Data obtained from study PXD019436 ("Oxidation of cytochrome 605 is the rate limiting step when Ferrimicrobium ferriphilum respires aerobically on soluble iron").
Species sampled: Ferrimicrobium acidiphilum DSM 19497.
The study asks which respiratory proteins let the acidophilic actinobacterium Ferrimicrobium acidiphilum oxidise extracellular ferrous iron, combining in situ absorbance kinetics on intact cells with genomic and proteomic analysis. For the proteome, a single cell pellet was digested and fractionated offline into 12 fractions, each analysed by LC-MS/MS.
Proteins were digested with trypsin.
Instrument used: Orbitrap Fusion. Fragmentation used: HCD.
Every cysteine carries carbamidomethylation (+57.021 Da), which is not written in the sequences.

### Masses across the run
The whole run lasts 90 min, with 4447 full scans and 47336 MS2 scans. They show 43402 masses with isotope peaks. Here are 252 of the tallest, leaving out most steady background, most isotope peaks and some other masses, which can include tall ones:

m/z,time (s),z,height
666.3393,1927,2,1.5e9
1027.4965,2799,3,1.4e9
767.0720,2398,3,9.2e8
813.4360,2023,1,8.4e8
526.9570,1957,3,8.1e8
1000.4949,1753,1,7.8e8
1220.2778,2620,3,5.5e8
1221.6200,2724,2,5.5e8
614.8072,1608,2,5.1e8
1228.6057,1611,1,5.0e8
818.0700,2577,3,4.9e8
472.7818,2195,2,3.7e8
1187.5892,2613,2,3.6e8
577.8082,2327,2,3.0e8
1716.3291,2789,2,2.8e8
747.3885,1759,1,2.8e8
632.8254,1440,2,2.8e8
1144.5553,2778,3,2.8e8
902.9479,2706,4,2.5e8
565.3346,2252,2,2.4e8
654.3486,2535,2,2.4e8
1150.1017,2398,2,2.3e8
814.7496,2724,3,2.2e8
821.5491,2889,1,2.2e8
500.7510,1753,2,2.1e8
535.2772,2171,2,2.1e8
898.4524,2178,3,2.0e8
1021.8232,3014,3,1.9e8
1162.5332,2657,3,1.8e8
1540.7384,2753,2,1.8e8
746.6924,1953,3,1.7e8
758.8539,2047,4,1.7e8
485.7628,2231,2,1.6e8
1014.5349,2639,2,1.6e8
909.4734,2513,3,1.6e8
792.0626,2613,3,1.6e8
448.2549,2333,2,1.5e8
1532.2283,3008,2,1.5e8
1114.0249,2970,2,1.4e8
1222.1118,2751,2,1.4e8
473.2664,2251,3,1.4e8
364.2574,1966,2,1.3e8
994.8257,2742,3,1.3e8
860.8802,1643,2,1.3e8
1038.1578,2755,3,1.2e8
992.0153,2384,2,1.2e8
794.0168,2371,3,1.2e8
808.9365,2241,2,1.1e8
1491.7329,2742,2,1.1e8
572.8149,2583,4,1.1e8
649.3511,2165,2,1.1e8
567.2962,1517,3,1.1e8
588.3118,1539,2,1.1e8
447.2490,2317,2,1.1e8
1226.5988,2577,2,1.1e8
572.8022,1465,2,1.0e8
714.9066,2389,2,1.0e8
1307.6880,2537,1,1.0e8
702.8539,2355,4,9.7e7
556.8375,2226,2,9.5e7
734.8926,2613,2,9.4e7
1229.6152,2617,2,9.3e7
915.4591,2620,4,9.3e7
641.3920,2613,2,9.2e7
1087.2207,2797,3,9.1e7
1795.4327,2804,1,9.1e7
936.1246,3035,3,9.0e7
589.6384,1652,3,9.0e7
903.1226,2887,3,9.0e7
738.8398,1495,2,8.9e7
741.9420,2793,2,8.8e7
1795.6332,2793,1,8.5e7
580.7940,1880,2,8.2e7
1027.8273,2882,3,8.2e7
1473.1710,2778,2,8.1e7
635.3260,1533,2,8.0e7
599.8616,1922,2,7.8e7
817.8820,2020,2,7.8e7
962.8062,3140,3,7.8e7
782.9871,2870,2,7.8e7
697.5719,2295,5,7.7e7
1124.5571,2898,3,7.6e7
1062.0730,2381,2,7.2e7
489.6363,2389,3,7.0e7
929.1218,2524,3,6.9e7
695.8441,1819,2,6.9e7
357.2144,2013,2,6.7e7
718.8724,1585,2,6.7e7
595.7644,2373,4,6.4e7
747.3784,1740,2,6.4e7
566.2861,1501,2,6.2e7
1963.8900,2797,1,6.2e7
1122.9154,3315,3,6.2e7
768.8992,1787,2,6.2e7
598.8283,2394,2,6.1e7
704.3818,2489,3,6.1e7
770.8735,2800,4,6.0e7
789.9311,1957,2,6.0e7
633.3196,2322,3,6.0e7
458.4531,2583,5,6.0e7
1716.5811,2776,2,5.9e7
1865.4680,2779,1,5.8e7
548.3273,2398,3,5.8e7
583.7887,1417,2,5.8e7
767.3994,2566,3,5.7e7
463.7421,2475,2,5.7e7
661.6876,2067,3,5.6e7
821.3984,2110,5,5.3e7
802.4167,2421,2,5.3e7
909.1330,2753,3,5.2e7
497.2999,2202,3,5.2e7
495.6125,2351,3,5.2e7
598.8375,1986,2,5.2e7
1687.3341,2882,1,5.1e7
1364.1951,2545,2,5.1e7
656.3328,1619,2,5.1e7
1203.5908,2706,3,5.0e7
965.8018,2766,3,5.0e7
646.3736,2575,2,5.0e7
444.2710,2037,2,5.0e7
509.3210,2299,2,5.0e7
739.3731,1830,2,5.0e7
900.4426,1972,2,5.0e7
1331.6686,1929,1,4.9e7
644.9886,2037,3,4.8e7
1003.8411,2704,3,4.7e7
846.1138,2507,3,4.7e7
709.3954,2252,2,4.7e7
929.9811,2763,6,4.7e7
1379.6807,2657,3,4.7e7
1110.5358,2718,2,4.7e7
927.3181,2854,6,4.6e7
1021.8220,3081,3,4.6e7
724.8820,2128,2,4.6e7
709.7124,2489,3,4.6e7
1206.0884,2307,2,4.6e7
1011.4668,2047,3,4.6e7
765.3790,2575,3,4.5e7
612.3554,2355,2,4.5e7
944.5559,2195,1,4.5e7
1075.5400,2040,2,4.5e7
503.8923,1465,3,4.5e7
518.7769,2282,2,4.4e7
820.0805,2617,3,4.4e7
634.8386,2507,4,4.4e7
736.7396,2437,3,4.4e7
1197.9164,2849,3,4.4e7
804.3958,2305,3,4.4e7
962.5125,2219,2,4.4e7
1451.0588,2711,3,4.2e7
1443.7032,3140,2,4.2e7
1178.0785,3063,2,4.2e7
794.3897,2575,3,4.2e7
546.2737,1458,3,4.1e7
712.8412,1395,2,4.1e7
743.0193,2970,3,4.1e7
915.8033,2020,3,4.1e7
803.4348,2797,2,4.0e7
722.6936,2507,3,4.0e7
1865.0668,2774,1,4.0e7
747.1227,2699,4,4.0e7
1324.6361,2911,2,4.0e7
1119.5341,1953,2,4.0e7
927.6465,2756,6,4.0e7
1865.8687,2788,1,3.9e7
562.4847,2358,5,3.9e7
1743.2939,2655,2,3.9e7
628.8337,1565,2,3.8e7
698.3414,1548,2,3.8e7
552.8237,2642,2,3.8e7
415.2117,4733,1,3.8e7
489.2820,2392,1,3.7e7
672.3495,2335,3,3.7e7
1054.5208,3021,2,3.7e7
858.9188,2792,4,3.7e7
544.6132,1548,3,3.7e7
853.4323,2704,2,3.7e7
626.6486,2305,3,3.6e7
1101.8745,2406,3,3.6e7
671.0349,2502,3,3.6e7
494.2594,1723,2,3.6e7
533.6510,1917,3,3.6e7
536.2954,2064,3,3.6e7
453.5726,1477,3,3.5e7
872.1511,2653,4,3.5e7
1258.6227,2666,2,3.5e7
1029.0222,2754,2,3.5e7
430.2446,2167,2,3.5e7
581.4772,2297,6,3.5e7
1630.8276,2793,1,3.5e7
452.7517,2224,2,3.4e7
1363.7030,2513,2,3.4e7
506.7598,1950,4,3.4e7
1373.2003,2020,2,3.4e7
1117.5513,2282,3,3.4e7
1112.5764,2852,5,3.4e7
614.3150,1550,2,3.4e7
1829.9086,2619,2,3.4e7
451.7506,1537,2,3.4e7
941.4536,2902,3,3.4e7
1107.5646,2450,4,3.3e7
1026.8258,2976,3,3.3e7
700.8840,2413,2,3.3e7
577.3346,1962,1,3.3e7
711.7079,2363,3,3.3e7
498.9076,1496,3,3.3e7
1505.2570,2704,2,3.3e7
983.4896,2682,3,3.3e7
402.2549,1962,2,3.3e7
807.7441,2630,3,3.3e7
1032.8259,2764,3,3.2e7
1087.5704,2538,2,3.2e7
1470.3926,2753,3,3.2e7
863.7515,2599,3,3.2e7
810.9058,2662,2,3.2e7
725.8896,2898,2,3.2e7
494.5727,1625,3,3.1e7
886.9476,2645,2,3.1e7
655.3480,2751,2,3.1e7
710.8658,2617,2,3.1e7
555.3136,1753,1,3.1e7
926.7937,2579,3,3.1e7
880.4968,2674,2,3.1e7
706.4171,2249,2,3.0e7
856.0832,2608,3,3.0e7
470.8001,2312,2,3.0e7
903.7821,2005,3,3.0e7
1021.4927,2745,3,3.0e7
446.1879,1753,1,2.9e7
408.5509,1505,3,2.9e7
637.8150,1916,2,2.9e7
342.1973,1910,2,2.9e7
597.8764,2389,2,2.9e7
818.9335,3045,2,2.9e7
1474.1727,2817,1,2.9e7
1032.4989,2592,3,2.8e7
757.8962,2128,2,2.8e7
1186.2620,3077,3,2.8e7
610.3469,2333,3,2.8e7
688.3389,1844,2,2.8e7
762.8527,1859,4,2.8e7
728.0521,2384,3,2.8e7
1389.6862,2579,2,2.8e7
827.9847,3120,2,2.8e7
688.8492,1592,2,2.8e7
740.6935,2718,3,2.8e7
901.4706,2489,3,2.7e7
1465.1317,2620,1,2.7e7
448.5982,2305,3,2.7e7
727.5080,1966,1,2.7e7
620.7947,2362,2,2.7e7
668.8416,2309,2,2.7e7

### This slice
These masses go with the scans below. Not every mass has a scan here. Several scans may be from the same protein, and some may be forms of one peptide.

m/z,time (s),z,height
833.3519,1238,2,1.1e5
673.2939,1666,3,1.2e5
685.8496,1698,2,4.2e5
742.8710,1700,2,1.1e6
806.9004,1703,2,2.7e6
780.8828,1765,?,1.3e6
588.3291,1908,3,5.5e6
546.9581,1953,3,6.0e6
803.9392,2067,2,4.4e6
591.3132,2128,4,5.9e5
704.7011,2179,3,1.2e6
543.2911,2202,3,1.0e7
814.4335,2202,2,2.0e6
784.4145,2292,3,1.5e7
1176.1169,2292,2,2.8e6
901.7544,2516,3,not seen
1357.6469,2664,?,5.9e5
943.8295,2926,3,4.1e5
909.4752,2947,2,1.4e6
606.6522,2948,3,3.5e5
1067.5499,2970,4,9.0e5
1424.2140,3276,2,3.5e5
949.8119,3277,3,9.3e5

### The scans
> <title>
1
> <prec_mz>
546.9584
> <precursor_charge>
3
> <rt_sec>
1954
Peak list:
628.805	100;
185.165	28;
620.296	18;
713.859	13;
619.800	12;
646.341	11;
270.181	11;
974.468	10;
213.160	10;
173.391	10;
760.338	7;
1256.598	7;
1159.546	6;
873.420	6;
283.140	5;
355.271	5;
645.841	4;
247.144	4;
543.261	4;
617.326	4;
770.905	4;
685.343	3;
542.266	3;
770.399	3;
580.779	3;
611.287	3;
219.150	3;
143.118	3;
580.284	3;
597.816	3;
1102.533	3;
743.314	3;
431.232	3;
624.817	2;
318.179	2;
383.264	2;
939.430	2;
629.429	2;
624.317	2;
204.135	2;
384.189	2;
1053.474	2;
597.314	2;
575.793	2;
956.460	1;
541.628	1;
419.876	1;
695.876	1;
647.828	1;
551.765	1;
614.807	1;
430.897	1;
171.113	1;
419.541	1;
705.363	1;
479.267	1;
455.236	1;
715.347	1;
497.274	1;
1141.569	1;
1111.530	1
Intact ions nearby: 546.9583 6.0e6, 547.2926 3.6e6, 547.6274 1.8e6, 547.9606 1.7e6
What each peak is:
| m/z | ion |
|---|---|
| 204.14 | y(2) |
| 318.18 | y(3) |
| 455.24 | y(4) |
| 542.27 | y(5) |
| 760.34 | y(6) |
| 873.42 | y(7) |
| 974.47 | y(8) |
| 1102.53 | y(9) |
| 551.77 | y(9)²⁺ |
| 1159.55 | y(10) |
| 580.28 | y(10)²⁺ |
| 1256.60 | y(11) |
| 628.81 | y(11)²⁺ |
| 685.34 | y(12)²⁺ |
| 713.86 | y(13)²⁺ |
| 770.40 | y(14)²⁺ |
| 213.16 | b(2) |
| 270.18 | b(3) |
| 383.26 | b(4) |
| 743.31 | y(6)-NH3 |
| 956.46 | y(8)-H2O |
| 543.26 | y(9)-NH3²⁺ |
| 619.80 | y(11)-H2O²⁺ |
| 620.30 | y(11)-NH3²⁺ |
| 185.17 | a(2) |
| 355.27 | a(4) |
| 143.12 | IG-CO internal |
| 171.11 | IG internal |
| 283.14 | PGQ internal |
| 384.19 | PGQT internal |
| 497.27 | PGQTI internal |
| 770.91 | y(14)²⁺+i |
Assignment: VIGLPGQTIW[+31.9898]SHNGK
How sure: 90%
Competing matches: none found
Protein: Signal peptidase I (sipT, A0A0D8FXK4)

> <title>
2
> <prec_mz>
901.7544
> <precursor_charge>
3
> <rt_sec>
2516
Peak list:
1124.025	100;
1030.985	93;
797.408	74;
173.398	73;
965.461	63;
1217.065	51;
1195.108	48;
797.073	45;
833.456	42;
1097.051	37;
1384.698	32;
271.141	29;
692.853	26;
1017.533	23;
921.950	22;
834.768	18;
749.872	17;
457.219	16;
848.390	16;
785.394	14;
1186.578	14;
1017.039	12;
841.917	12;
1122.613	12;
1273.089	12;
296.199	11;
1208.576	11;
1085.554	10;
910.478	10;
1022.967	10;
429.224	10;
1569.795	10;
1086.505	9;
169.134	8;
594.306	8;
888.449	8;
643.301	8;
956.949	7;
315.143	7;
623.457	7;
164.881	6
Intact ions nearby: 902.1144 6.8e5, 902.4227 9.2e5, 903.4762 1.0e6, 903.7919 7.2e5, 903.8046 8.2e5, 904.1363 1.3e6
What each peak is:
| m/z | ion |
|---|---|
| 833.46 | y(7) |
| 1085.55 | y(9) |
| 1186.58 | y(10) |
| 1384.70 | y(12) |
| 692.85 | y(12)²⁺ |
| 749.87 | y(13)²⁺ |
| 1569.80 | y(14) |
| 785.39 | y(14)²⁺ |
| 841.92 | y(15)²⁺ |
| 921.95 | y(16)²⁺ |
| 965.46 | y(17)²⁺ |
| 1030.99 | y(18)²⁺ |
| 1124.03 | y(19)²⁺ |
| 1217.07 | y(20)²⁺ |
| 271.14 | b(3) |
| 457.22 | b(4) |
| 643.30 | b(5) |
| 956.95 | y(17)-NH3²⁺ |
| 429.22 | a(4) |
Assignment: AAQWWMSCIANPTTHDPEVVFSR
How sure: 99%
Competing matches: none found
Protein: IgGFc-binding protein N-terminal domain-containing protein (FEAC_00790, A0A0D8FYY6)

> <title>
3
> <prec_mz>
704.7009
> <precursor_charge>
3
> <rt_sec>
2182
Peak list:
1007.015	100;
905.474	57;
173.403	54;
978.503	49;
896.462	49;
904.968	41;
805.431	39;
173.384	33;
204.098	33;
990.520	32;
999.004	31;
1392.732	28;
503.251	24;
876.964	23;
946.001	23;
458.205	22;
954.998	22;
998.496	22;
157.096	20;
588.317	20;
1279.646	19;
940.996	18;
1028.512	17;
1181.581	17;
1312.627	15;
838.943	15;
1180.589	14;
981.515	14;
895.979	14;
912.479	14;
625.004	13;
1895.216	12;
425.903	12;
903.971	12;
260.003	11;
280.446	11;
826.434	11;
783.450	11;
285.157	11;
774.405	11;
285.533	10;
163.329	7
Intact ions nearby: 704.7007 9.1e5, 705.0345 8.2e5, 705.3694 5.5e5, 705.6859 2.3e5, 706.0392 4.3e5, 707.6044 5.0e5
What each peak is:
| m/z | ion |
|---|---|
| 204.10 | y(2) |
| 503.25 | y(5) |
| 1028.51 | y(10) |
| 1312.63 | y(12) |
| 904.97 | y(17)²⁺ |
| 978.50 | y(18)²⁺ |
| 1007.02 | y(19)²⁺ |
| 157.10 | b(2) |
| 588.32 | b(6) |
| 805.43 | b(15)²⁺ |
| 955.00 | b(18)²⁺ |
| 990.52 | b(19)²⁺ |
| 896.46 | y(17)-NH3²⁺ |
| 998.50 | y(19)-NH3²⁺ |
| 458.21 | b(5)-NH3 |
| 783.45 | b(8)-NH3 |
| 895.98 | b(17)-NH3²⁺ |
| 946.00 | b(18)-H2O²⁺ |
| 981.52 | b(19)-H2O²⁺ |
| 285.16 | GNI internal |
| 905.47 | y(17)²⁺+i |
| 999.00 | y(19)-NH3²⁺+i |
Assignment: VGFGNIIVFHKPANDPTTAN
How sure: 90%
Competing matches: none found
Protein: Signal peptidase I (sipT, A0A0D8FXK4)

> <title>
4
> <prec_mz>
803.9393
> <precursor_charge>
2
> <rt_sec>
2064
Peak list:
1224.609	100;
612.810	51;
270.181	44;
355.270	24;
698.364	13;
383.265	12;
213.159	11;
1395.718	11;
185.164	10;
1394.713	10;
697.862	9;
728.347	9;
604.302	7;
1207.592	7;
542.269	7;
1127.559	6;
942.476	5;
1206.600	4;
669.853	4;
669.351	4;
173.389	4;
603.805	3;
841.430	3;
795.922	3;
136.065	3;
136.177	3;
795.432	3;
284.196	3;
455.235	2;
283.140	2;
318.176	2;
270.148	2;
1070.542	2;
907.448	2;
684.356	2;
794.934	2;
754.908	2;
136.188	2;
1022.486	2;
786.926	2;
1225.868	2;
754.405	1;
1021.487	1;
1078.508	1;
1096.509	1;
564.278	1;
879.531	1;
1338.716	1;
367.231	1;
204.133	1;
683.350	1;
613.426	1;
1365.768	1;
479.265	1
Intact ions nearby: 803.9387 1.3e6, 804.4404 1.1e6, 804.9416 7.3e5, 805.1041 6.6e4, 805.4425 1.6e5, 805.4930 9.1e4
Relative to scan 1, this peptide measures about 31.99 Da lighter. Shared peaks include scan 1's b(2), b(3), b(4), y(2), y(3), y(4) and y(5). Shifted by that mass: scan 1's y(6) to 728.35, y(7) to 841.43, y(8) to 942.48, y(9) to 1070.54, y(10) to 1127.56.
What each peak is:
| m/z | ion |
|---|---|
| 204.13 | y(2) |
| 318.18 | y(3) |
| 455.24 | y(4) |
| 542.27 | y(5) |
| 728.35 | y(6) |
| 841.43 | y(7) |
| 942.48 | y(8) |
| 1070.54 | y(9) |
| 1127.56 | y(10) |
| 564.28 | y(10)²⁺ |
| 1224.61 | y(11) |
| 612.81 | y(11)²⁺ |
| 669.35 | y(12)²⁺ |
| 1394.71 | y(13) |
| 697.86 | y(13)²⁺ |
| 754.41 | y(14)²⁺ |
| 213.16 | b(2) |
| 270.18 | b(3) |
| 383.27 | b(4) |
| 879.53 | b(9) |
| 1206.60 | y(11)-H2O |
| 1207.59 | y(11)-NH3 |
| 603.81 | y(11)-H2O²⁺ |
| 604.30 | y(11)-NH3²⁺ |
| 185.16 | a(2) |
| 355.27 | a(4) |
| 794.93 | precursor-H2O²⁺ |
| 795.43 | precursor-NH3²⁺ |
| 283.14 | PGQ internal |
| 284.20 | IGL internal |
| 683.35 | PGQTIW internal |
| 669.85 | y(12)²⁺+i |
| 698.36 | y(13)²⁺+i |
| 754.91 | y(14)²⁺+i |
| 1395.72 | y(13)+i |
Assignment: VIGLPGQTIWSHNGK
How sure: 99%
Competing matches: none found
Protein: Signal peptidase I (sipT, A0A0D8FXK4)

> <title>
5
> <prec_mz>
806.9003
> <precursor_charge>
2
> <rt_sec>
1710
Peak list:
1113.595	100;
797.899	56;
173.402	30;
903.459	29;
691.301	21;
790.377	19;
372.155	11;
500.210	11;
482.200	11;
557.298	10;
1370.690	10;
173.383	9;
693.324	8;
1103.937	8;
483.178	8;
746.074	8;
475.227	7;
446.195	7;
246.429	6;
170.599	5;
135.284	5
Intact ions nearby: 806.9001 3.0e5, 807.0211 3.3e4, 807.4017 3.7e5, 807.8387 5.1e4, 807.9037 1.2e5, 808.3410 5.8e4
What each peak is:
| m/z | ion |
|---|---|
| 475.23 | y(5) |
| 691.30 | y(7) |
| 790.38 | y(8) |
| 903.46 | y(9) |
| 1113.60 | y(11) |
| 557.30 | y(11)²⁺ |
| 1370.69 | y(13) |
| 372.16 | b(3) |
| 500.21 | b(4) |
| 482.20 | b(4)-H2O |
| 483.18 | b(4)-NH3 |
| 693.32 | b(6)-NH3 |
| 797.90 | precursor-H2O²⁺ |
Assignment: QNEQPILVTDAGGDR
How sure: 99%
Competing matches: none found
Protein: Uncharacterized protein (FEAC_27280, A0A0D8FRD7)

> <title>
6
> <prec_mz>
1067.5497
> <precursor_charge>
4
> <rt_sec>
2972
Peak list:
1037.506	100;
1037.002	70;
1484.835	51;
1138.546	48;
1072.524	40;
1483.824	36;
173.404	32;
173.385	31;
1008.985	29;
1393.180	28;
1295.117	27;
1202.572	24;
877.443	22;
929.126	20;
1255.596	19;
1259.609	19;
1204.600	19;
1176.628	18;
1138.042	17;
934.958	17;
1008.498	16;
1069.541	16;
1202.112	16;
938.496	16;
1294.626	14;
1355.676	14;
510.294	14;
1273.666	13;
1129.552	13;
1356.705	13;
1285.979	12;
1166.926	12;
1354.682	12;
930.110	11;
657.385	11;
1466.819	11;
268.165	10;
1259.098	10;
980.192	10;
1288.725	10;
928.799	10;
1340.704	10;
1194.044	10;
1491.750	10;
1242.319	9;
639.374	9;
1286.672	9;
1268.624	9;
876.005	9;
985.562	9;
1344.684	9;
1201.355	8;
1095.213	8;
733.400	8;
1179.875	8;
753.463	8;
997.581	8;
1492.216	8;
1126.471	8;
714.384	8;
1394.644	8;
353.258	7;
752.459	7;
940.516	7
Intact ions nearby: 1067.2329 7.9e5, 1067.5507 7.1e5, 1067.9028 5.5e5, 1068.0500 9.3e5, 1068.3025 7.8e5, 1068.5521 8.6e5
What each peak is:
| m/z | ion |
|---|---|
| 938.50 | y(8) |
| 1069.54 | y(9) |
| 1255.60 | y(11) |
| 1354.68 | y(12) |
| 877.44 | y(16)²⁺ |
| 934.96 | y(17)²⁺ |
| 1008.50 | y(18)²⁺ |
| 1037.00 | y(19)²⁺ |
| 1072.52 | y(20)²⁺ |
| 1138.04 | y(21)²⁺ |
| 1202.57 | y(22)²⁺ |
| 1259.10 | y(23)²⁺ |
| 1294.63 | y(24)²⁺ |
| 928.80 | y(26)³⁺ |
| 657.39 | b(6) |
| 985.56 | b(9) |
| 1483.82 | b(14) |
| 876.01 | b(17)²⁺ |
| 1194.04 | y(22)-NH3²⁺ |
| 639.37 | b(6)-H2O |
| 752.46 | b(7)-H2O |
| 1466.82 | b(14)-NH3 |
| 268.17 | PVA internal |
| 510.29 | PVAIE internal |
| 929.13 | y(26)³⁺+i |
| 1037.51 | y(19)²⁺+i |
| 1259.61 | y(23)²⁺+i |
| 1295.12 | y(24)²⁺+i |
| 1355.68 | y(12)+i |
| 1484.84 | b(14)+i |
Assignment: SLTLELLNTSSKPVPVAIEMAGFN[+0.9840]GTLQVADMGPMHIVER
How sure: 90%
Competing matches: none found
Protein: IgGFc-binding protein N-terminal domain-containing protein (FEAC_00790, A0A0D8FYY6)

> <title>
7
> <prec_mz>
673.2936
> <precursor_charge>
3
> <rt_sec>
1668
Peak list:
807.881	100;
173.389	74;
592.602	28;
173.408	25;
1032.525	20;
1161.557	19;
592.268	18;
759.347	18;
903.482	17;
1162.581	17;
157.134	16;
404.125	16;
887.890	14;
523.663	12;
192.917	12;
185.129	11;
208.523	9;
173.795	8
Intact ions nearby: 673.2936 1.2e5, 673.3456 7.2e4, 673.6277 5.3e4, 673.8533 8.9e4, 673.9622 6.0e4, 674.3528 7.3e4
What each peak is:
| m/z | ion |
|---|---|
| 759.35 | y(14)²⁺ |
| 807.88 | y(15)²⁺ |
| 887.89 | y(16)²⁺ |
| 592.27 | y(16)³⁺ |
| 404.13 | b(4) |
| 592.60 | y(16)³⁺+i |
Assignment: GGECPLQDQ[+0.9840]AFAHGSGETR
How sure: 30%
Competing matches: GGECPLQ[+0.9840]DQAFAHGSGETR (prob. 25%)
These differ only in where the modification sits.
Protein: NADH-quinone oxidoreductase (nqo3, A0A0D8FYQ4), if the peptide is right

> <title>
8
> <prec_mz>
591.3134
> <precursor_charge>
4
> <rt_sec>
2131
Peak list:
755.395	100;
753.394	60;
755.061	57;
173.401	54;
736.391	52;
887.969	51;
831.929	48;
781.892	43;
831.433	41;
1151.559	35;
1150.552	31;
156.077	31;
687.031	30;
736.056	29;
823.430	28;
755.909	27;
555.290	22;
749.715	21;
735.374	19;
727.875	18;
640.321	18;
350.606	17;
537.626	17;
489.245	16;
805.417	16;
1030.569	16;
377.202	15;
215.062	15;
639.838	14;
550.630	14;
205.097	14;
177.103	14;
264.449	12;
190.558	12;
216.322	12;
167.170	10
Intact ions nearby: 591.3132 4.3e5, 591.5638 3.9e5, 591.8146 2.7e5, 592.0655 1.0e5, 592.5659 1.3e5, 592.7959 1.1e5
What each peak is:
| m/z | ion |
|---|---|
| 156.08 | y(1) |
| 555.29 | y(5) |
| 753.39 | y(7) |
| 377.20 | y(7)²⁺ |
| 1150.55 | y(11) |
| 781.89 | y(14)²⁺ |
| 831.43 | y(15)²⁺ |
| 887.97 | y(16)²⁺ |
| 687.03 | y(19)³⁺ |
| 736.06 | y(20)³⁺ |
| 755.06 | y(21)³⁺ |
| 736.39 | b(21)³⁺ |
| 735.37 | y(7)-H2O |
| 177.10 | GF-CO internal |
| 205.10 | GF internal |
| 755.40 | y(21)³⁺+i |
| 831.93 | y(15)²⁺+i |
| 1151.56 | y(11)+i |
Assignment: VGFGNIIVFHKPANDPTTANIH
How sure: 99%
Competing matches: none found
Protein: Signal peptidase I (sipT, A0A0D8FXK4)

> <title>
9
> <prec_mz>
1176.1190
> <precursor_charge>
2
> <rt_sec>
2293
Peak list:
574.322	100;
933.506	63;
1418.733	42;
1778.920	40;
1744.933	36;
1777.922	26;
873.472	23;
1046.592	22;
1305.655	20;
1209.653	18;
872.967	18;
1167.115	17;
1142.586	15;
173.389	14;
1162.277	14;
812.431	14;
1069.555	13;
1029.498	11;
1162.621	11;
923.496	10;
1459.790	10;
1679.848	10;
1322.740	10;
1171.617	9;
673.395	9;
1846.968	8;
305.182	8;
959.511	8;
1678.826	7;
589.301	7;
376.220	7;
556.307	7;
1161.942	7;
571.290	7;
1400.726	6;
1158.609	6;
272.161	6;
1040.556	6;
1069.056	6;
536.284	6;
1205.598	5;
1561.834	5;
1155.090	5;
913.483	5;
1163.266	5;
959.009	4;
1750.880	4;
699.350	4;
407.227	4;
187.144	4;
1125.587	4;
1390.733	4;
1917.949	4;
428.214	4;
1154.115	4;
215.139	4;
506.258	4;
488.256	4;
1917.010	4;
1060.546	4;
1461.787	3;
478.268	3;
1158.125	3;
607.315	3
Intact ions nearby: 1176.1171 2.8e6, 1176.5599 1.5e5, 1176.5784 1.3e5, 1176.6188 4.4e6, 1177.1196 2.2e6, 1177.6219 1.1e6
What each peak is:
| m/z | ion |
|---|---|
| 305.18 | y(3) |
| 376.22 | y(4) |
| 574.32 | y(6) |
| 673.40 | y(7) |
| 933.51 | y(9) |
| 1046.59 | y(10) |
| 1209.65 | y(11) |
| 1322.74 | y(12) |
| 1459.79 | y(13) |
| 1744.93 | y(16) |
| 872.97 | y(16)²⁺ |
| 923.50 | y(17)²⁺ |
| 1917.01 | y(18) |
| 959.01 | y(18)²⁺ |
| 1040.56 | y(19)²⁺ |
| 1069.06 | y(20)²⁺ |
| 1125.59 | y(21)²⁺ |
| 215.14 | b(2) |
| 272.16 | b(3) |
| 506.26 | b(5) |
| 607.32 | b(6) |
| 1029.50 | b(10) |
| 1142.59 | b(11) |
| 1305.66 | b(12) |
| 1418.73 | b(13) |
| 1777.92 | b(16) |
| 556.31 | y(6)-H2O |
| 1060.55 | y(20)-NH3²⁺ |
| 488.26 | b(5)-H2O |
| 589.30 | b(6)-H2O |
| 1400.73 | b(13)-H2O |
| 187.14 | a(2) |
| 478.27 | a(5) |
| 1390.73 | a(13) |
| 1167.12 | precursor-H2O²⁺ |
| 428.21 | PTAGT internal |
| 536.28 | PSTHL internal |
| 699.35 | PSTHLY internal |
| 873.47 | y(16)²⁺+i |
| 959.51 | y(18)²⁺+i |
| 1069.56 | y(20)²⁺+i |
| 1778.92 | b(16)+i |
Assignment: TLGYATPSTHLYLPYVPTAGTK
How sure: 99%
Competing matches: none found
Protein: IgGFc-binding protein N-terminal domain-containing protein (FEAC_00790, A0A0D8FYY6)

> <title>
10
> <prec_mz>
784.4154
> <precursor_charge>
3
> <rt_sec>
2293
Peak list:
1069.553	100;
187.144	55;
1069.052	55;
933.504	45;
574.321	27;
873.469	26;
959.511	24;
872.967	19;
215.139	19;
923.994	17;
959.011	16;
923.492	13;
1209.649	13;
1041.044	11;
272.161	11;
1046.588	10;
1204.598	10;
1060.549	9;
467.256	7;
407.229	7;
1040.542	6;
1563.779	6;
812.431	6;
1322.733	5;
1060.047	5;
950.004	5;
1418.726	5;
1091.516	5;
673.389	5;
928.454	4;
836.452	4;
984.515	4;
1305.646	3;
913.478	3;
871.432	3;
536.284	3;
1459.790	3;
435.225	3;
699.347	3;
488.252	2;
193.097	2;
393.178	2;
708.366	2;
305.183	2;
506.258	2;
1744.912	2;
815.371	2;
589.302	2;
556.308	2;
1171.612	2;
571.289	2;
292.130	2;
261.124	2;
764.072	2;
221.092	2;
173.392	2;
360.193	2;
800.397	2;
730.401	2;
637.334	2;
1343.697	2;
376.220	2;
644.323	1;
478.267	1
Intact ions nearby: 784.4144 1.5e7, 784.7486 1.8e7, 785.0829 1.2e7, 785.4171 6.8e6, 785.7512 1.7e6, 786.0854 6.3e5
Same neutral mass as scan 9, at another charge and at about the same time. The peaks in common include that scan's y(11), y(12), y(13), y(16)²⁺, y(17)²⁺, y(18)²⁺, y(19)²⁺ and y(20)²⁺.
What each peak is:
| m/z | ion |
|---|---|
| 305.18 | y(3) |
| 376.22 | y(4) |
| 574.32 | y(6) |
| 673.39 | y(7) |
| 836.45 | y(8) |
| 933.50 | y(9) |
| 467.26 | y(9)²⁺ |
| 1046.59 | y(10) |
| 1209.65 | y(11) |
| 1322.73 | y(12) |
| 1459.79 | y(13) |
| 730.40 | y(13)²⁺ |
| 872.97 | y(16)²⁺ |
| 923.49 | y(17)²⁺ |
| 959.01 | y(18)²⁺ |
| 1040.54 | y(19)²⁺ |
| 1069.05 | y(20)²⁺ |
| 215.14 | b(2) |
| 272.16 | b(3) |
| 435.23 | b(4) |
| 506.26 | b(5) |
| 1305.65 | b(12) |
| 1418.73 | b(13) |
| 556.31 | y(6)-H2O |
| 950.00 | y(18)-H2O²⁺ |
| 1060.05 | y(20)-H2O²⁺ |
| 1060.55 | y(20)-NH3²⁺ |
| 488.25 | b(5)-H2O |
| 589.30 | b(6)-H2O |
| 644.32 | b(12)-H2O²⁺ |
| 187.14 | a(2) |
| 407.23 | a(4) |
| 478.27 | a(5) |
| 193.10 | GY-CO internal |
| 221.09 | GY internal |
| 261.12 | PY internal |
| 292.13 | GYA internal |
| 360.19 | PYV internal |
| 393.18 | GYAT internal |
| 536.28 | PSTHL internal |
| 699.35 | PSTHLY internal |
| 873.47 | y(16)²⁺+i |
| 923.99 | y(17)²⁺+i |
| 959.51 | y(18)²⁺+i |
| 1041.04 | y(19)²⁺+i |
| 1069.55 | y(20)²⁺+i |
Assignment: TLGYATPSTHLYLPYVPTAGTK
How sure: 99%
Competing matches: none found
Protein: IgGFc-binding protein N-terminal domain-containing protein (FEAC_00790, A0A0D8FYY6)

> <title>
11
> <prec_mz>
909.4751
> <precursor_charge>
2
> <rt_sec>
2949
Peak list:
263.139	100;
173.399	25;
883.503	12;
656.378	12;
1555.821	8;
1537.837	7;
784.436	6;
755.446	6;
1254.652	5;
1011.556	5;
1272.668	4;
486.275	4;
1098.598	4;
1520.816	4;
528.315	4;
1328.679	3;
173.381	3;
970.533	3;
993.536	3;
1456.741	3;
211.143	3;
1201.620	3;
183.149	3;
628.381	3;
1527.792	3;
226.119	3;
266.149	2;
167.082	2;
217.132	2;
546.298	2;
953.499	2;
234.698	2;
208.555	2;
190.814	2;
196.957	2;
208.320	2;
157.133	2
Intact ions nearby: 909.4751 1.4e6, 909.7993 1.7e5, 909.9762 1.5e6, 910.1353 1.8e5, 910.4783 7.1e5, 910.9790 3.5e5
What each peak is:
| m/z | ion |
|---|---|
| 263.14 | y(2) |
| 546.30 | y(5) |
| 226.12 | b(3) |
| 486.28 | b(5) |
| 656.38 | b(7) |
| 784.44 | b(9) |
| 883.50 | b(10) |
| 1011.56 | b(11) |
| 1098.60 | b(12) |
| 1272.67 | b(14) |
| 1456.74 | b(16) |
| 1555.82 | b(17) |
| 993.54 | b(11)-H2O |
| 1254.65 | b(14)-H2O |
| 628.38 | a(7) |
| 183.15 | PL-CO internal |
| 211.14 | PL internal |
| 528.32 | PLFGL internal |
Assignment: GAPLFGLGAVQSSSPSVPF
How sure: 99%
Competing matches: none found
Protein: IgGFc-binding protein N-terminal domain-containing protein (FEAC_00790, A0A0D8FYY6)

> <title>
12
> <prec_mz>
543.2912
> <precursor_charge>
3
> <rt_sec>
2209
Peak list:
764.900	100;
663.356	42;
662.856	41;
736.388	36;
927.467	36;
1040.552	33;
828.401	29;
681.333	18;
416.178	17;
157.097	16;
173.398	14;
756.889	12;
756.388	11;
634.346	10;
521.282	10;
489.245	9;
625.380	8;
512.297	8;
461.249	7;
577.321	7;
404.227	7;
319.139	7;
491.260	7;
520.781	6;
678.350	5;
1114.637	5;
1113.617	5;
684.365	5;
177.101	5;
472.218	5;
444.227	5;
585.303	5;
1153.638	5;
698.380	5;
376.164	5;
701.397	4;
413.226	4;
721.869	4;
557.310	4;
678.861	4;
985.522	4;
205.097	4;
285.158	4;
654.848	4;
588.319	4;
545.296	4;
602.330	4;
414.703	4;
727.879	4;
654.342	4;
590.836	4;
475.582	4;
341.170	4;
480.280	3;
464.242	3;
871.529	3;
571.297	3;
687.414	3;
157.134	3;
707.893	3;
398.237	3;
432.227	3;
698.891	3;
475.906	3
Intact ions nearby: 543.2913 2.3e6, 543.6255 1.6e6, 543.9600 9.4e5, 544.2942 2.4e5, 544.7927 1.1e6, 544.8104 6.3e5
Against scan 3, the neutral mass is about 484.23 Da lighter. Shared peaks include that scan's b(2) and b(6). Moved by the same mass, divided by the ion's charge: that scan's y(12) to 828.40 (y(7) here), y(17)²⁺ to 662.86 (y(12)²⁺ here), y(18)²⁺ to 736.39 (y(13)²⁺ here), y(19)²⁺ to 764.90 (y(14)²⁺ here).
What each peak is:
| m/z | ion |
|---|---|
| 416.18 | y(4) |
| 681.33 | y(6) |
| 341.17 | y(6)²⁺ |
| 828.40 | y(7) |
| 414.70 | y(7)²⁺ |
| 927.47 | y(8) |
| 464.24 | y(8)²⁺ |
| 1040.55 | y(9) |
| 520.78 | y(9)²⁺ |
| 1153.64 | y(10) |
| 577.32 | y(10)²⁺ |
| 634.35 | y(11)²⁺ |
| 662.86 | y(12)²⁺ |
| 736.39 | y(13)²⁺ |
| 491.26 | y(13)³⁺ |
| 764.90 | y(14)²⁺ |
| 157.10 | b(2) |
| 588.32 | b(6) |
| 701.40 | b(7) |
| 654.34 | y(12)-NH3²⁺ |
| 727.88 | y(13)-NH3²⁺ |
| 756.39 | y(14)-NH3²⁺ |
| 684.37 | b(7)-NH3 |
| 177.10 | GF-CO internal |
| 205.10 | GF internal |
| 285.16 | GNI internal |
| 319.14 | FGN internal |
| 376.16 | GFGN internal |
| 398.24 | GNII internal |
| 432.23 | FGNI internal |
| 512.30 | VFHK internal |
| 654.85 | y(12)-NH3²⁺+i |
| 663.36 | y(12)²⁺+i |
| 756.89 | y(14)-NH3²⁺+i |
Assignment: VGFGNIIVFHKPAND
How sure: 99%
Competing matches: none found
Protein: Signal peptidase I (sipT, A0A0D8FXK4)

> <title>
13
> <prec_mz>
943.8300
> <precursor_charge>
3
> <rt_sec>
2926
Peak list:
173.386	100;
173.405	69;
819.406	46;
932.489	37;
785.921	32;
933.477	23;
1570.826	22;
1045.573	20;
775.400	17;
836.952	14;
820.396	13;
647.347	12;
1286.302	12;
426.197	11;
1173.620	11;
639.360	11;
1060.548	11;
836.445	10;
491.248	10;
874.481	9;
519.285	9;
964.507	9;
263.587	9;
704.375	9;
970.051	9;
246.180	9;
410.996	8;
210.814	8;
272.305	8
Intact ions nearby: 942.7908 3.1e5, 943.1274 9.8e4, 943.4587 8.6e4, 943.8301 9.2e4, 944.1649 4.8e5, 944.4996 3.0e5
What each peak is:
| m/z | ion |
|---|---|
| 246.18 | y(2) |
| 519.29 | y(4) |
| 647.35 | y(5) |
| 819.41 | y(7) |
| 932.49 | y(8) |
| 1045.57 | y(9) |
| 1173.62 | y(10) |
| 1570.83 | y(14) |
| 785.92 | y(14)²⁺ |
| 836.45 | y(15)²⁺ |
| 704.38 | b(6) |
| 775.40 | b(7) |
| 874.48 | b(8) |
| 426.20 | b(4)-H2O |
| 836.95 | y(15)²⁺+i |
Assignment: DQSLFLAVQGVTPATQQLLGDQSWVK
How sure: 90%
Competing matches: none found
Protein: NADH-quinone oxidoreductase (nqo3, A0A0D8FYQ4)

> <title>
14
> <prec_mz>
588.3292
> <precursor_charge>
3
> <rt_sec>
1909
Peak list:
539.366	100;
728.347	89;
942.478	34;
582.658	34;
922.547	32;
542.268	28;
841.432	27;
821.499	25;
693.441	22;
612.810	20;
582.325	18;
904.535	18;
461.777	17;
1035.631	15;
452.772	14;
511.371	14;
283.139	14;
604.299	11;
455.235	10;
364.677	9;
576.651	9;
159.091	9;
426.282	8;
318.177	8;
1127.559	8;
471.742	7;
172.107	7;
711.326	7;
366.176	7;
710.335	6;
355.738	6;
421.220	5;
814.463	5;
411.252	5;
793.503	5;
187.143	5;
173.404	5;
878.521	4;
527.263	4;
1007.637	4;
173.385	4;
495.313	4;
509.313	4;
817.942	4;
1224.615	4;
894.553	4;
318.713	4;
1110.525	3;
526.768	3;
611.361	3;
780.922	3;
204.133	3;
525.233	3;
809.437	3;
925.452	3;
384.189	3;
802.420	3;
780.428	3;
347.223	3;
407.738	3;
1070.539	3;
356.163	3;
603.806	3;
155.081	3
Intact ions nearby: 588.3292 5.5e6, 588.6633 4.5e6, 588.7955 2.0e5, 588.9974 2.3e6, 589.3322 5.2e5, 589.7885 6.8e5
Compared with scan 4, this peptide measures about 156.10 Da heavier. Shared peaks include that scan's y(5), y(6), y(7), y(8), y(9), y(10), y(11) and y(11)²⁺. Moved by the same mass: that scan's b(3) to 426.28 (b(4) here), b(4) to 539.37 (b(5) here), b(9) to 1035.63 (b(10) here).
What each peak is:
| m/z | ion |
|---|---|
| 204.13 | y(2) |
| 318.18 | y(3) |
| 455.24 | y(4) |
| 542.27 | y(5) |
| 728.35 | y(6) |
| 364.68 | y(6)²⁺ |
| 841.43 | y(7) |
| 421.22 | y(7)²⁺ |
| 942.48 | y(8) |
| 471.74 | y(8)²⁺ |
| 1070.54 | y(9) |
| 1127.56 | y(10) |
| 1224.62 | y(11) |
| 612.81 | y(11)²⁺ |
| 426.28 | b(4) |
| 539.37 | b(5) |
| 318.71 | b(6)²⁺ |
| 693.44 | b(7) |
| 347.22 | b(7)²⁺ |
| 821.50 | b(8) |
| 411.25 | b(8)²⁺ |
| 922.55 | b(9) |
| 461.78 | b(9)²⁺ |
| 1035.63 | b(10) |
| 611.36 | b(11)²⁺ |
| 780.43 | b(14)²⁺ |
| 710.34 | y(6)-H2O |
| 711.33 | y(6)-NH3 |
| 356.16 | y(6)-NH3²⁺ |
| 925.45 | y(8)-NH3 |
| 526.77 | y(9)-H2O²⁺ |
| 527.26 | y(9)-NH3²⁺ |
| 1110.53 | y(10)-NH3 |
| 603.81 | y(11)-H2O²⁺ |
| 604.30 | y(11)-NH3²⁺ |
| 904.54 | b(9)-H2O |
| 452.77 | b(9)-H2O²⁺ |
| 509.31 | b(10)-H2O²⁺ |
| 511.37 | a(5) |
| 793.50 | a(8) |
| 894.55 | a(9) |
| 1007.64 | a(10) |
| 582.33 | precursor-H2O³⁺ |
| 582.66 | precursor-NH3³⁺ |
| 155.08 | PG internal |
| 283.14 | PGQ internal |
| 384.19 | PGQT internal |
| 159.09 | immonium W |
Assignment: RVIGLPGQTIWSHNGK
How sure: 99%
Competing matches: none found
Protein: Signal peptidase I (sipT, A0A0D8FXK4)

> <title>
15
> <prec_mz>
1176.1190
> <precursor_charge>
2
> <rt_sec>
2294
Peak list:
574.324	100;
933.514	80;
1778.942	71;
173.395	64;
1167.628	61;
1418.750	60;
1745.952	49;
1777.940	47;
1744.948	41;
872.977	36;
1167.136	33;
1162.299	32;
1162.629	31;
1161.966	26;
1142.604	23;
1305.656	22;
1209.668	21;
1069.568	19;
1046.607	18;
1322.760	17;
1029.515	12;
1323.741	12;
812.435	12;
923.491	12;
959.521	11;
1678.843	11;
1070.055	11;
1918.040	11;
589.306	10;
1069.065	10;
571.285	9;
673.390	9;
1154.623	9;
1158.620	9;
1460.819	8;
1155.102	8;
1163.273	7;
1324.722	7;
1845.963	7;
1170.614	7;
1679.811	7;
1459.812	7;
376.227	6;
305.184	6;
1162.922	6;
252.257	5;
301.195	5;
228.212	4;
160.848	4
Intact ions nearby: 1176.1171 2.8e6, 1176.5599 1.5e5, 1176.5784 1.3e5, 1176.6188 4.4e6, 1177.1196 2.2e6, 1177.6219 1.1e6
Same precursor as scan 9 and at about the same time. Recurring here: that scan's y(10), y(11), y(12), y(13), y(16), y(16)²⁺, y(17)²⁺ and y(20)²⁺.
What each peak is:
| m/z | ion |
|---|---|
| 305.18 | y(3) |
| 376.23 | y(4) |
| 574.32 | y(6) |
| 673.39 | y(7) |
| 933.51 | y(9) |
| 1046.61 | y(10) |
| 1209.67 | y(11) |
| 1322.76 | y(12) |
| 1459.81 | y(13) |
| 1744.95 | y(16) |
| 872.98 | y(16)²⁺ |
| 1845.96 | y(17) |
| 923.49 | y(17)²⁺ |
| 1069.07 | y(20)²⁺ |
| 1029.52 | b(10) |
| 1142.60 | b(11) |
| 1305.66 | b(12) |
| 1418.75 | b(13) |
| 1678.84 | b(15) |
| 1777.94 | b(16) |
| 589.31 | b(6)-H2O |
| 1167.14 | precursor-H2O²⁺ |
| 1167.63 | precursor-NH3²⁺ |
| 1069.57 | y(20)²⁺+i |
| 1460.82 | y(13)+i |
| 1745.95 | y(16)+i |
| 1778.94 | b(16)+i |
Assignment: TLGYATPSTHLYLPYVPTAGTK
How sure: 99%
Competing matches: none found
Protein: IgGFc-binding protein N-terminal domain-containing protein (FEAC_00790, A0A0D8FYY6)

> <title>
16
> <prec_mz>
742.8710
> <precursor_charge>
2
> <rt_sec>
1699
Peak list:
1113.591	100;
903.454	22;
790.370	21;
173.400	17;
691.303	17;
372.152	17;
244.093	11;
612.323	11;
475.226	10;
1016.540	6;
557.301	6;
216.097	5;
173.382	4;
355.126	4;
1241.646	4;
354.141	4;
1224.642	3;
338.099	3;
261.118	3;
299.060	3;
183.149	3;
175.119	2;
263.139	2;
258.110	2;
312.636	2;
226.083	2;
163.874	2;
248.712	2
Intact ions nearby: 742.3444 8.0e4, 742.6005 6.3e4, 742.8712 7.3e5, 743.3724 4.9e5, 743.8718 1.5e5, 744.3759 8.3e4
Compared with scan 5, this peptide measures about 128.06 Da lighter. Shared peaks include scan 5's y(5), y(7), y(8), y(9), y(11) and y(11)²⁺. Shifted by that mass: scan 5's b(3) to 244.09 (b(2) here), b(4) to 372.15 (b(3) here).
What each peak is:
| m/z | ion |
|---|---|
| 175.12 | y(1) |
| 475.23 | y(5) |
| 691.30 | y(7) |
| 790.37 | y(8) |
| 903.45 | y(9) |
| 1016.54 | y(10) |
| 1113.59 | y(11) |
| 557.30 | y(11)²⁺ |
| 1241.65 | y(12) |
| 244.09 | b(2) |
| 372.15 | b(3) |
| 612.32 | y(12)-H2O²⁺ |
| 226.08 | b(2)-H2O |
| 354.14 | b(3)-H2O |
| 355.13 | b(3)-NH3 |
| 216.10 | a(2) |
| 258.11 | EQ internal |
Assignment: NEQPILVTDAGGDR
How sure: 99%
Competing matches: none found
Protein: Uncharacterized protein (FEAC_27280, A0A0D8FRD7)

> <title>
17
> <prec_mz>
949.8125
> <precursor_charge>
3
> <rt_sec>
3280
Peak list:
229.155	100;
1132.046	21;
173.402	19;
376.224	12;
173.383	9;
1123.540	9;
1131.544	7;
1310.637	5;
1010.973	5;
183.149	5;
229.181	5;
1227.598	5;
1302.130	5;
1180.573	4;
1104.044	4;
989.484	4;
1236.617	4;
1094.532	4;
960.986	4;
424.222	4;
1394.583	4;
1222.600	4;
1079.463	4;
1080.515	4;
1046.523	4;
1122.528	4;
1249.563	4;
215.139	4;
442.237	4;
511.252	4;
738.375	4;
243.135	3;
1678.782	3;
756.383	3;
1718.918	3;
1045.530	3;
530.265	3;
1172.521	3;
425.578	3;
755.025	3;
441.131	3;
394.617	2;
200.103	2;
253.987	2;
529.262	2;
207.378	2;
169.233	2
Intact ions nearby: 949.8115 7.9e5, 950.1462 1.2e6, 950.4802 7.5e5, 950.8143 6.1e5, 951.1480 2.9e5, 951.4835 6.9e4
What each peak is:
| m/z | ion |
|---|---|
| 229.16 | y(2) |
| 376.22 | y(3) |
| 1046.52 | y(20)²⁺ |
| 243.14 | b(2) |
| 442.24 | b(4) |
| 529.26 | b(5) |
| 756.38 | b(8) |
| 1045.53 | b(21)²⁺ |
| 1131.54 | b(23)²⁺ |
| 1236.62 | b(25)²⁺ |
| 424.22 | b(4)-H2O |
| 511.25 | b(5)-H2O |
| 738.38 | b(8)-H2O |
| 1094.53 | b(22)-NH3²⁺ |
| 1122.53 | b(23)-H2O²⁺ |
| 1227.60 | b(25)-H2O²⁺ |
| 215.14 | a(2) |
| 200.10 | AQ internal |
Assignment: ELAQSGGLLSGLGSHYFSDGLDGPLFPL
How sure: 90%
Competing matches: none found
Protein: NADH-quinone oxidoreductase (nqo3, A0A0D8FYQ4)

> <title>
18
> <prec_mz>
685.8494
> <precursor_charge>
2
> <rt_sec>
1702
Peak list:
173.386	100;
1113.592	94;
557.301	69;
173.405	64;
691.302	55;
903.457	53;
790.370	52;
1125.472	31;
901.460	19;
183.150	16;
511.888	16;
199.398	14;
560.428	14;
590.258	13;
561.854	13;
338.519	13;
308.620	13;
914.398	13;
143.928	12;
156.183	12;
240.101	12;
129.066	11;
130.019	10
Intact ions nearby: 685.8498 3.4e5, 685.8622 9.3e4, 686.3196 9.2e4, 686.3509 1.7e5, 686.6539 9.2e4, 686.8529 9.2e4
Compared with scan 16, the neutral mass is about 114.04 Da lighter. Shared peaks include scan 16's y(7), y(8), y(9), y(11) and y(11)²⁺.
What each peak is:
| m/z | ion |
|---|---|
| 590.26 | y(6) |
| 691.30 | y(7) |
| 790.37 | y(8) |
| 903.46 | y(9) |
| 1113.59 | y(11) |
| 557.30 | y(11)²⁺ |
| 240.10 | b(2)-H2O |
| 129.07 | AG internal |
Assignment: EQPILVTDAGGDR
How sure: 90%
Competing matches: none found
Protein: Uncharacterized protein (FEAC_27280, A0A0D8FRD7)

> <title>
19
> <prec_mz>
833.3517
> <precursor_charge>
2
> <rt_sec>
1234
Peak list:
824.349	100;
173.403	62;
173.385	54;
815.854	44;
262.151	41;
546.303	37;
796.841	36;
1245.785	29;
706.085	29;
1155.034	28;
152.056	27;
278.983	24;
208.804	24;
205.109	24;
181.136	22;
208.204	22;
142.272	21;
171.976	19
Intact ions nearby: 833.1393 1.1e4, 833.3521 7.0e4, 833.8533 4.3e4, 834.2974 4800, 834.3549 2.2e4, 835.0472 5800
What each peak is: none made
Assignment: no reliable match

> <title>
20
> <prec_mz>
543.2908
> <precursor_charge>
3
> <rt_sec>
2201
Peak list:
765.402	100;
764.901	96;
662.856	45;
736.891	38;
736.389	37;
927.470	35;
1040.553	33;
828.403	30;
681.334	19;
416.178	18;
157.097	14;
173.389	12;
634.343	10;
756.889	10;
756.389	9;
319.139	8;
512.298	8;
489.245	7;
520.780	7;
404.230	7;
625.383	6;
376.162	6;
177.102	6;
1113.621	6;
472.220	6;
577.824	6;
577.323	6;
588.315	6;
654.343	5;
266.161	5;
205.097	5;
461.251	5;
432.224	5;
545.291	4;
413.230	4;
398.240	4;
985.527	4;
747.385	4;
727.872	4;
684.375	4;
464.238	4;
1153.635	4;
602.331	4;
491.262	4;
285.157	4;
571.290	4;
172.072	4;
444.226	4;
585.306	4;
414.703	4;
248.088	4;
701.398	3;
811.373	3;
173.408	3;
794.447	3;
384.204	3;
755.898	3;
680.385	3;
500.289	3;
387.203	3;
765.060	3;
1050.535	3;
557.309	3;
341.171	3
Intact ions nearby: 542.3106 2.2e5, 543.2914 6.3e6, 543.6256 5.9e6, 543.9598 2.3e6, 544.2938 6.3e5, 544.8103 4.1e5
The same precursor as scan 12 and at about the same time. The peaks in common include that scan's y(9)²⁺, y(10), y(10)²⁺, y(11)²⁺, y(12)²⁺, y(13)²⁺, y(13)³⁺ and y(14)²⁺.
What each peak is:
| m/z | ion |
|---|---|
| 248.09 | y(2) |
| 416.18 | y(4) |
| 681.33 | y(6) |
| 341.17 | y(6)²⁺ |
| 828.40 | y(7) |
| 414.70 | y(7)²⁺ |
| 927.47 | y(8) |
| 464.24 | y(8)²⁺ |
| 1040.55 | y(9) |
| 520.78 | y(9)²⁺ |
| 1153.64 | y(10) |
| 577.32 | y(10)²⁺ |
| 634.34 | y(11)²⁺ |
| 662.86 | y(12)²⁺ |
| 736.39 | y(13)²⁺ |
| 491.26 | y(13)³⁺ |
| 764.90 | y(14)²⁺ |
| 157.10 | b(2) |
| 588.32 | b(6) |
| 701.40 | b(7) |
| 811.37 | y(7)-NH3 |
| 654.34 | y(12)-NH3²⁺ |
| 727.87 | y(13)-NH3²⁺ |
| 755.90 | y(14)-H2O²⁺ |
| 756.39 | y(14)-NH3²⁺ |
| 571.29 | b(6)-NH3 |
| 684.38 | b(7)-NH3 |
| 172.07 | GN internal |
| 177.10 | GF-CO internal |
| 205.10 | GF internal |
| 266.16 | HK internal |
| 285.16 | GNI internal |
| 319.14 | FGN internal |
| 376.16 | GFGN internal |
| 384.20 | VFH internal |
| 398.24 | GNII internal |
| 413.23 | FHK internal |
| 432.22 | FGNI internal |
| 512.30 | VFHK internal |
| 577.82 | y(10)²⁺+i |
| 736.89 | y(13)²⁺+i |
| 756.89 | y(14)-NH3²⁺+i |
| 765.40 | y(14)²⁺+i |
Assignment: VGFGNIIVFHKPAND
How sure: 99%
Competing matches: none found
Protein: Signal peptidase I (sipT, A0A0D8FXK4)

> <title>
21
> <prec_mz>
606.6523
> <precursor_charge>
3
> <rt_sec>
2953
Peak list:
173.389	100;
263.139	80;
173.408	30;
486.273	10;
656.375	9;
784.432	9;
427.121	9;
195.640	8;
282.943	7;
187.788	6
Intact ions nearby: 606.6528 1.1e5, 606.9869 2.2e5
Same neutral mass as scan 11, in a different charge state and at about the same time. Shared peaks include scan 11's b(5), b(7), b(9) and y(2).
What each peak is:
| m/z | ion |
|---|---|
| 263.14 | y(2) |
| 486.27 | b(5) |
| 656.38 | b(7) |
| 784.43 | b(9) |
Assignment: GAPLFGLGAVQSSSPSVPF
How sure: 60%
Competing matches: none found
Protein: IgGFc-binding protein N-terminal domain-containing protein (FEAC_00790, A0A0D8FYY6), if the peptide is right

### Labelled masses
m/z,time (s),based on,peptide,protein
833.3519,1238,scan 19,no label,-
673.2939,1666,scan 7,GGECPLQDQ[+0.9840]AFAHGSGETR (only a guess),"nqo3, if the peptide is right"
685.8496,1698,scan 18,EQPILVTDAGGDR,Uncharacterized protein (A0A0D8FRD7)
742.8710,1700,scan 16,NEQPILVTDAGGDR,Uncharacterized protein (A0A0D8FRD7)
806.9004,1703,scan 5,QNEQPILVTDAGGDR,Uncharacterized protein (A0A0D8FRD7)
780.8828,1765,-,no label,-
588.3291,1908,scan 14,RVIGLPGQTIWSHNGK,sipT
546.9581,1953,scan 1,VIGLPGQTIW[+31.9898]SHNGK,sipT
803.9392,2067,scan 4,VIGLPGQTIWSHNGK,sipT
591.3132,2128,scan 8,VGFGNIIVFHKPANDPTTANIH,sipT
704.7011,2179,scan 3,VGFGNIIVFHKPANDPTTAN,sipT
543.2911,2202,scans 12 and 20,VGFGNIIVFHKPAND,sipT
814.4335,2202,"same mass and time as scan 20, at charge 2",VGFGNIIVFHKPAND,sipT
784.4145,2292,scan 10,TLGYATPSTHLYLPYVPTAGTK,IgGFc-binding protein N-terminal domain-containing protein (A0A0D8FYY6)
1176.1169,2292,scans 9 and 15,TLGYATPSTHLYLPYVPTAGTK,IgGFc-binding protein N-terminal domain-containing protein (A0A0D8FYY6)
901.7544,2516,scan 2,AAQWWMSCIANPTTHDPEVVFSR,IgGFc-binding protein N-terminal domain-containing protein (A0A0D8FYY6)
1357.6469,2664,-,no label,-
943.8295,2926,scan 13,DQSLFLAVQGVTPATQQLLGDQSWVK,nqo3
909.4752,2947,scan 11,GAPLFGLGAVQSSSPSVPF,IgGFc-binding protein N-terminal domain-containing protein (A0A0D8FYY6)
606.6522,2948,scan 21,GAPLFGLGAVQSSSPSVPF (uncertain),"IgGFc-binding protein N-terminal domain-containing protein (A0A0D8FYY6), if the peptide is right"
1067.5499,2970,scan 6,SLTLELLNTSSKPVPVAIEMAGFN[+0.9840]GTLQVADMGPMHIVER,IgGFc-binding protein N-terminal domain-containing protein (A0A0D8FYY6)
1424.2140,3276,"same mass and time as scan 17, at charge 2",ELAQSGGLLSGLGSHYFSDGLDGPLFPL,nqo3
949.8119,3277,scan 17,ELAQSGGLLSGLGSHYFSDGLDGPLFPL,nqo3

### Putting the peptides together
- Scans 1, 3, 4, 8, 12, 14 and 20: 5 peptides of Signal peptidase I (sipT, A0A0D8FXK4). These scans cover residues 76-97 and 102-117 of its 195 residues.
- Scans 2, 6, 9, 10, 11 and 15: 4 peptides of IgGFc-binding protein N-terminal domain-containing protein (FEAC_00790, A0A0D8FYY6). These scans cover residues 225-286, 319-337 and 347-369 of its 436 residues. Scan 21 may belong here too.
- Scans 5, 16 and 18: 3 peptides of Uncharacterized protein (FEAC_27280, A0A0D8FRD7). These scans cover residues 156-170 of its 314 residues.
- Scans 13 and 17: 2 peptides of NADH-quinone oxidoreductase (nqo3, A0A0D8FYQ4). These scans cover residues 636-663 and 805-830 of its 838 residues. Scan 7 may belong here too.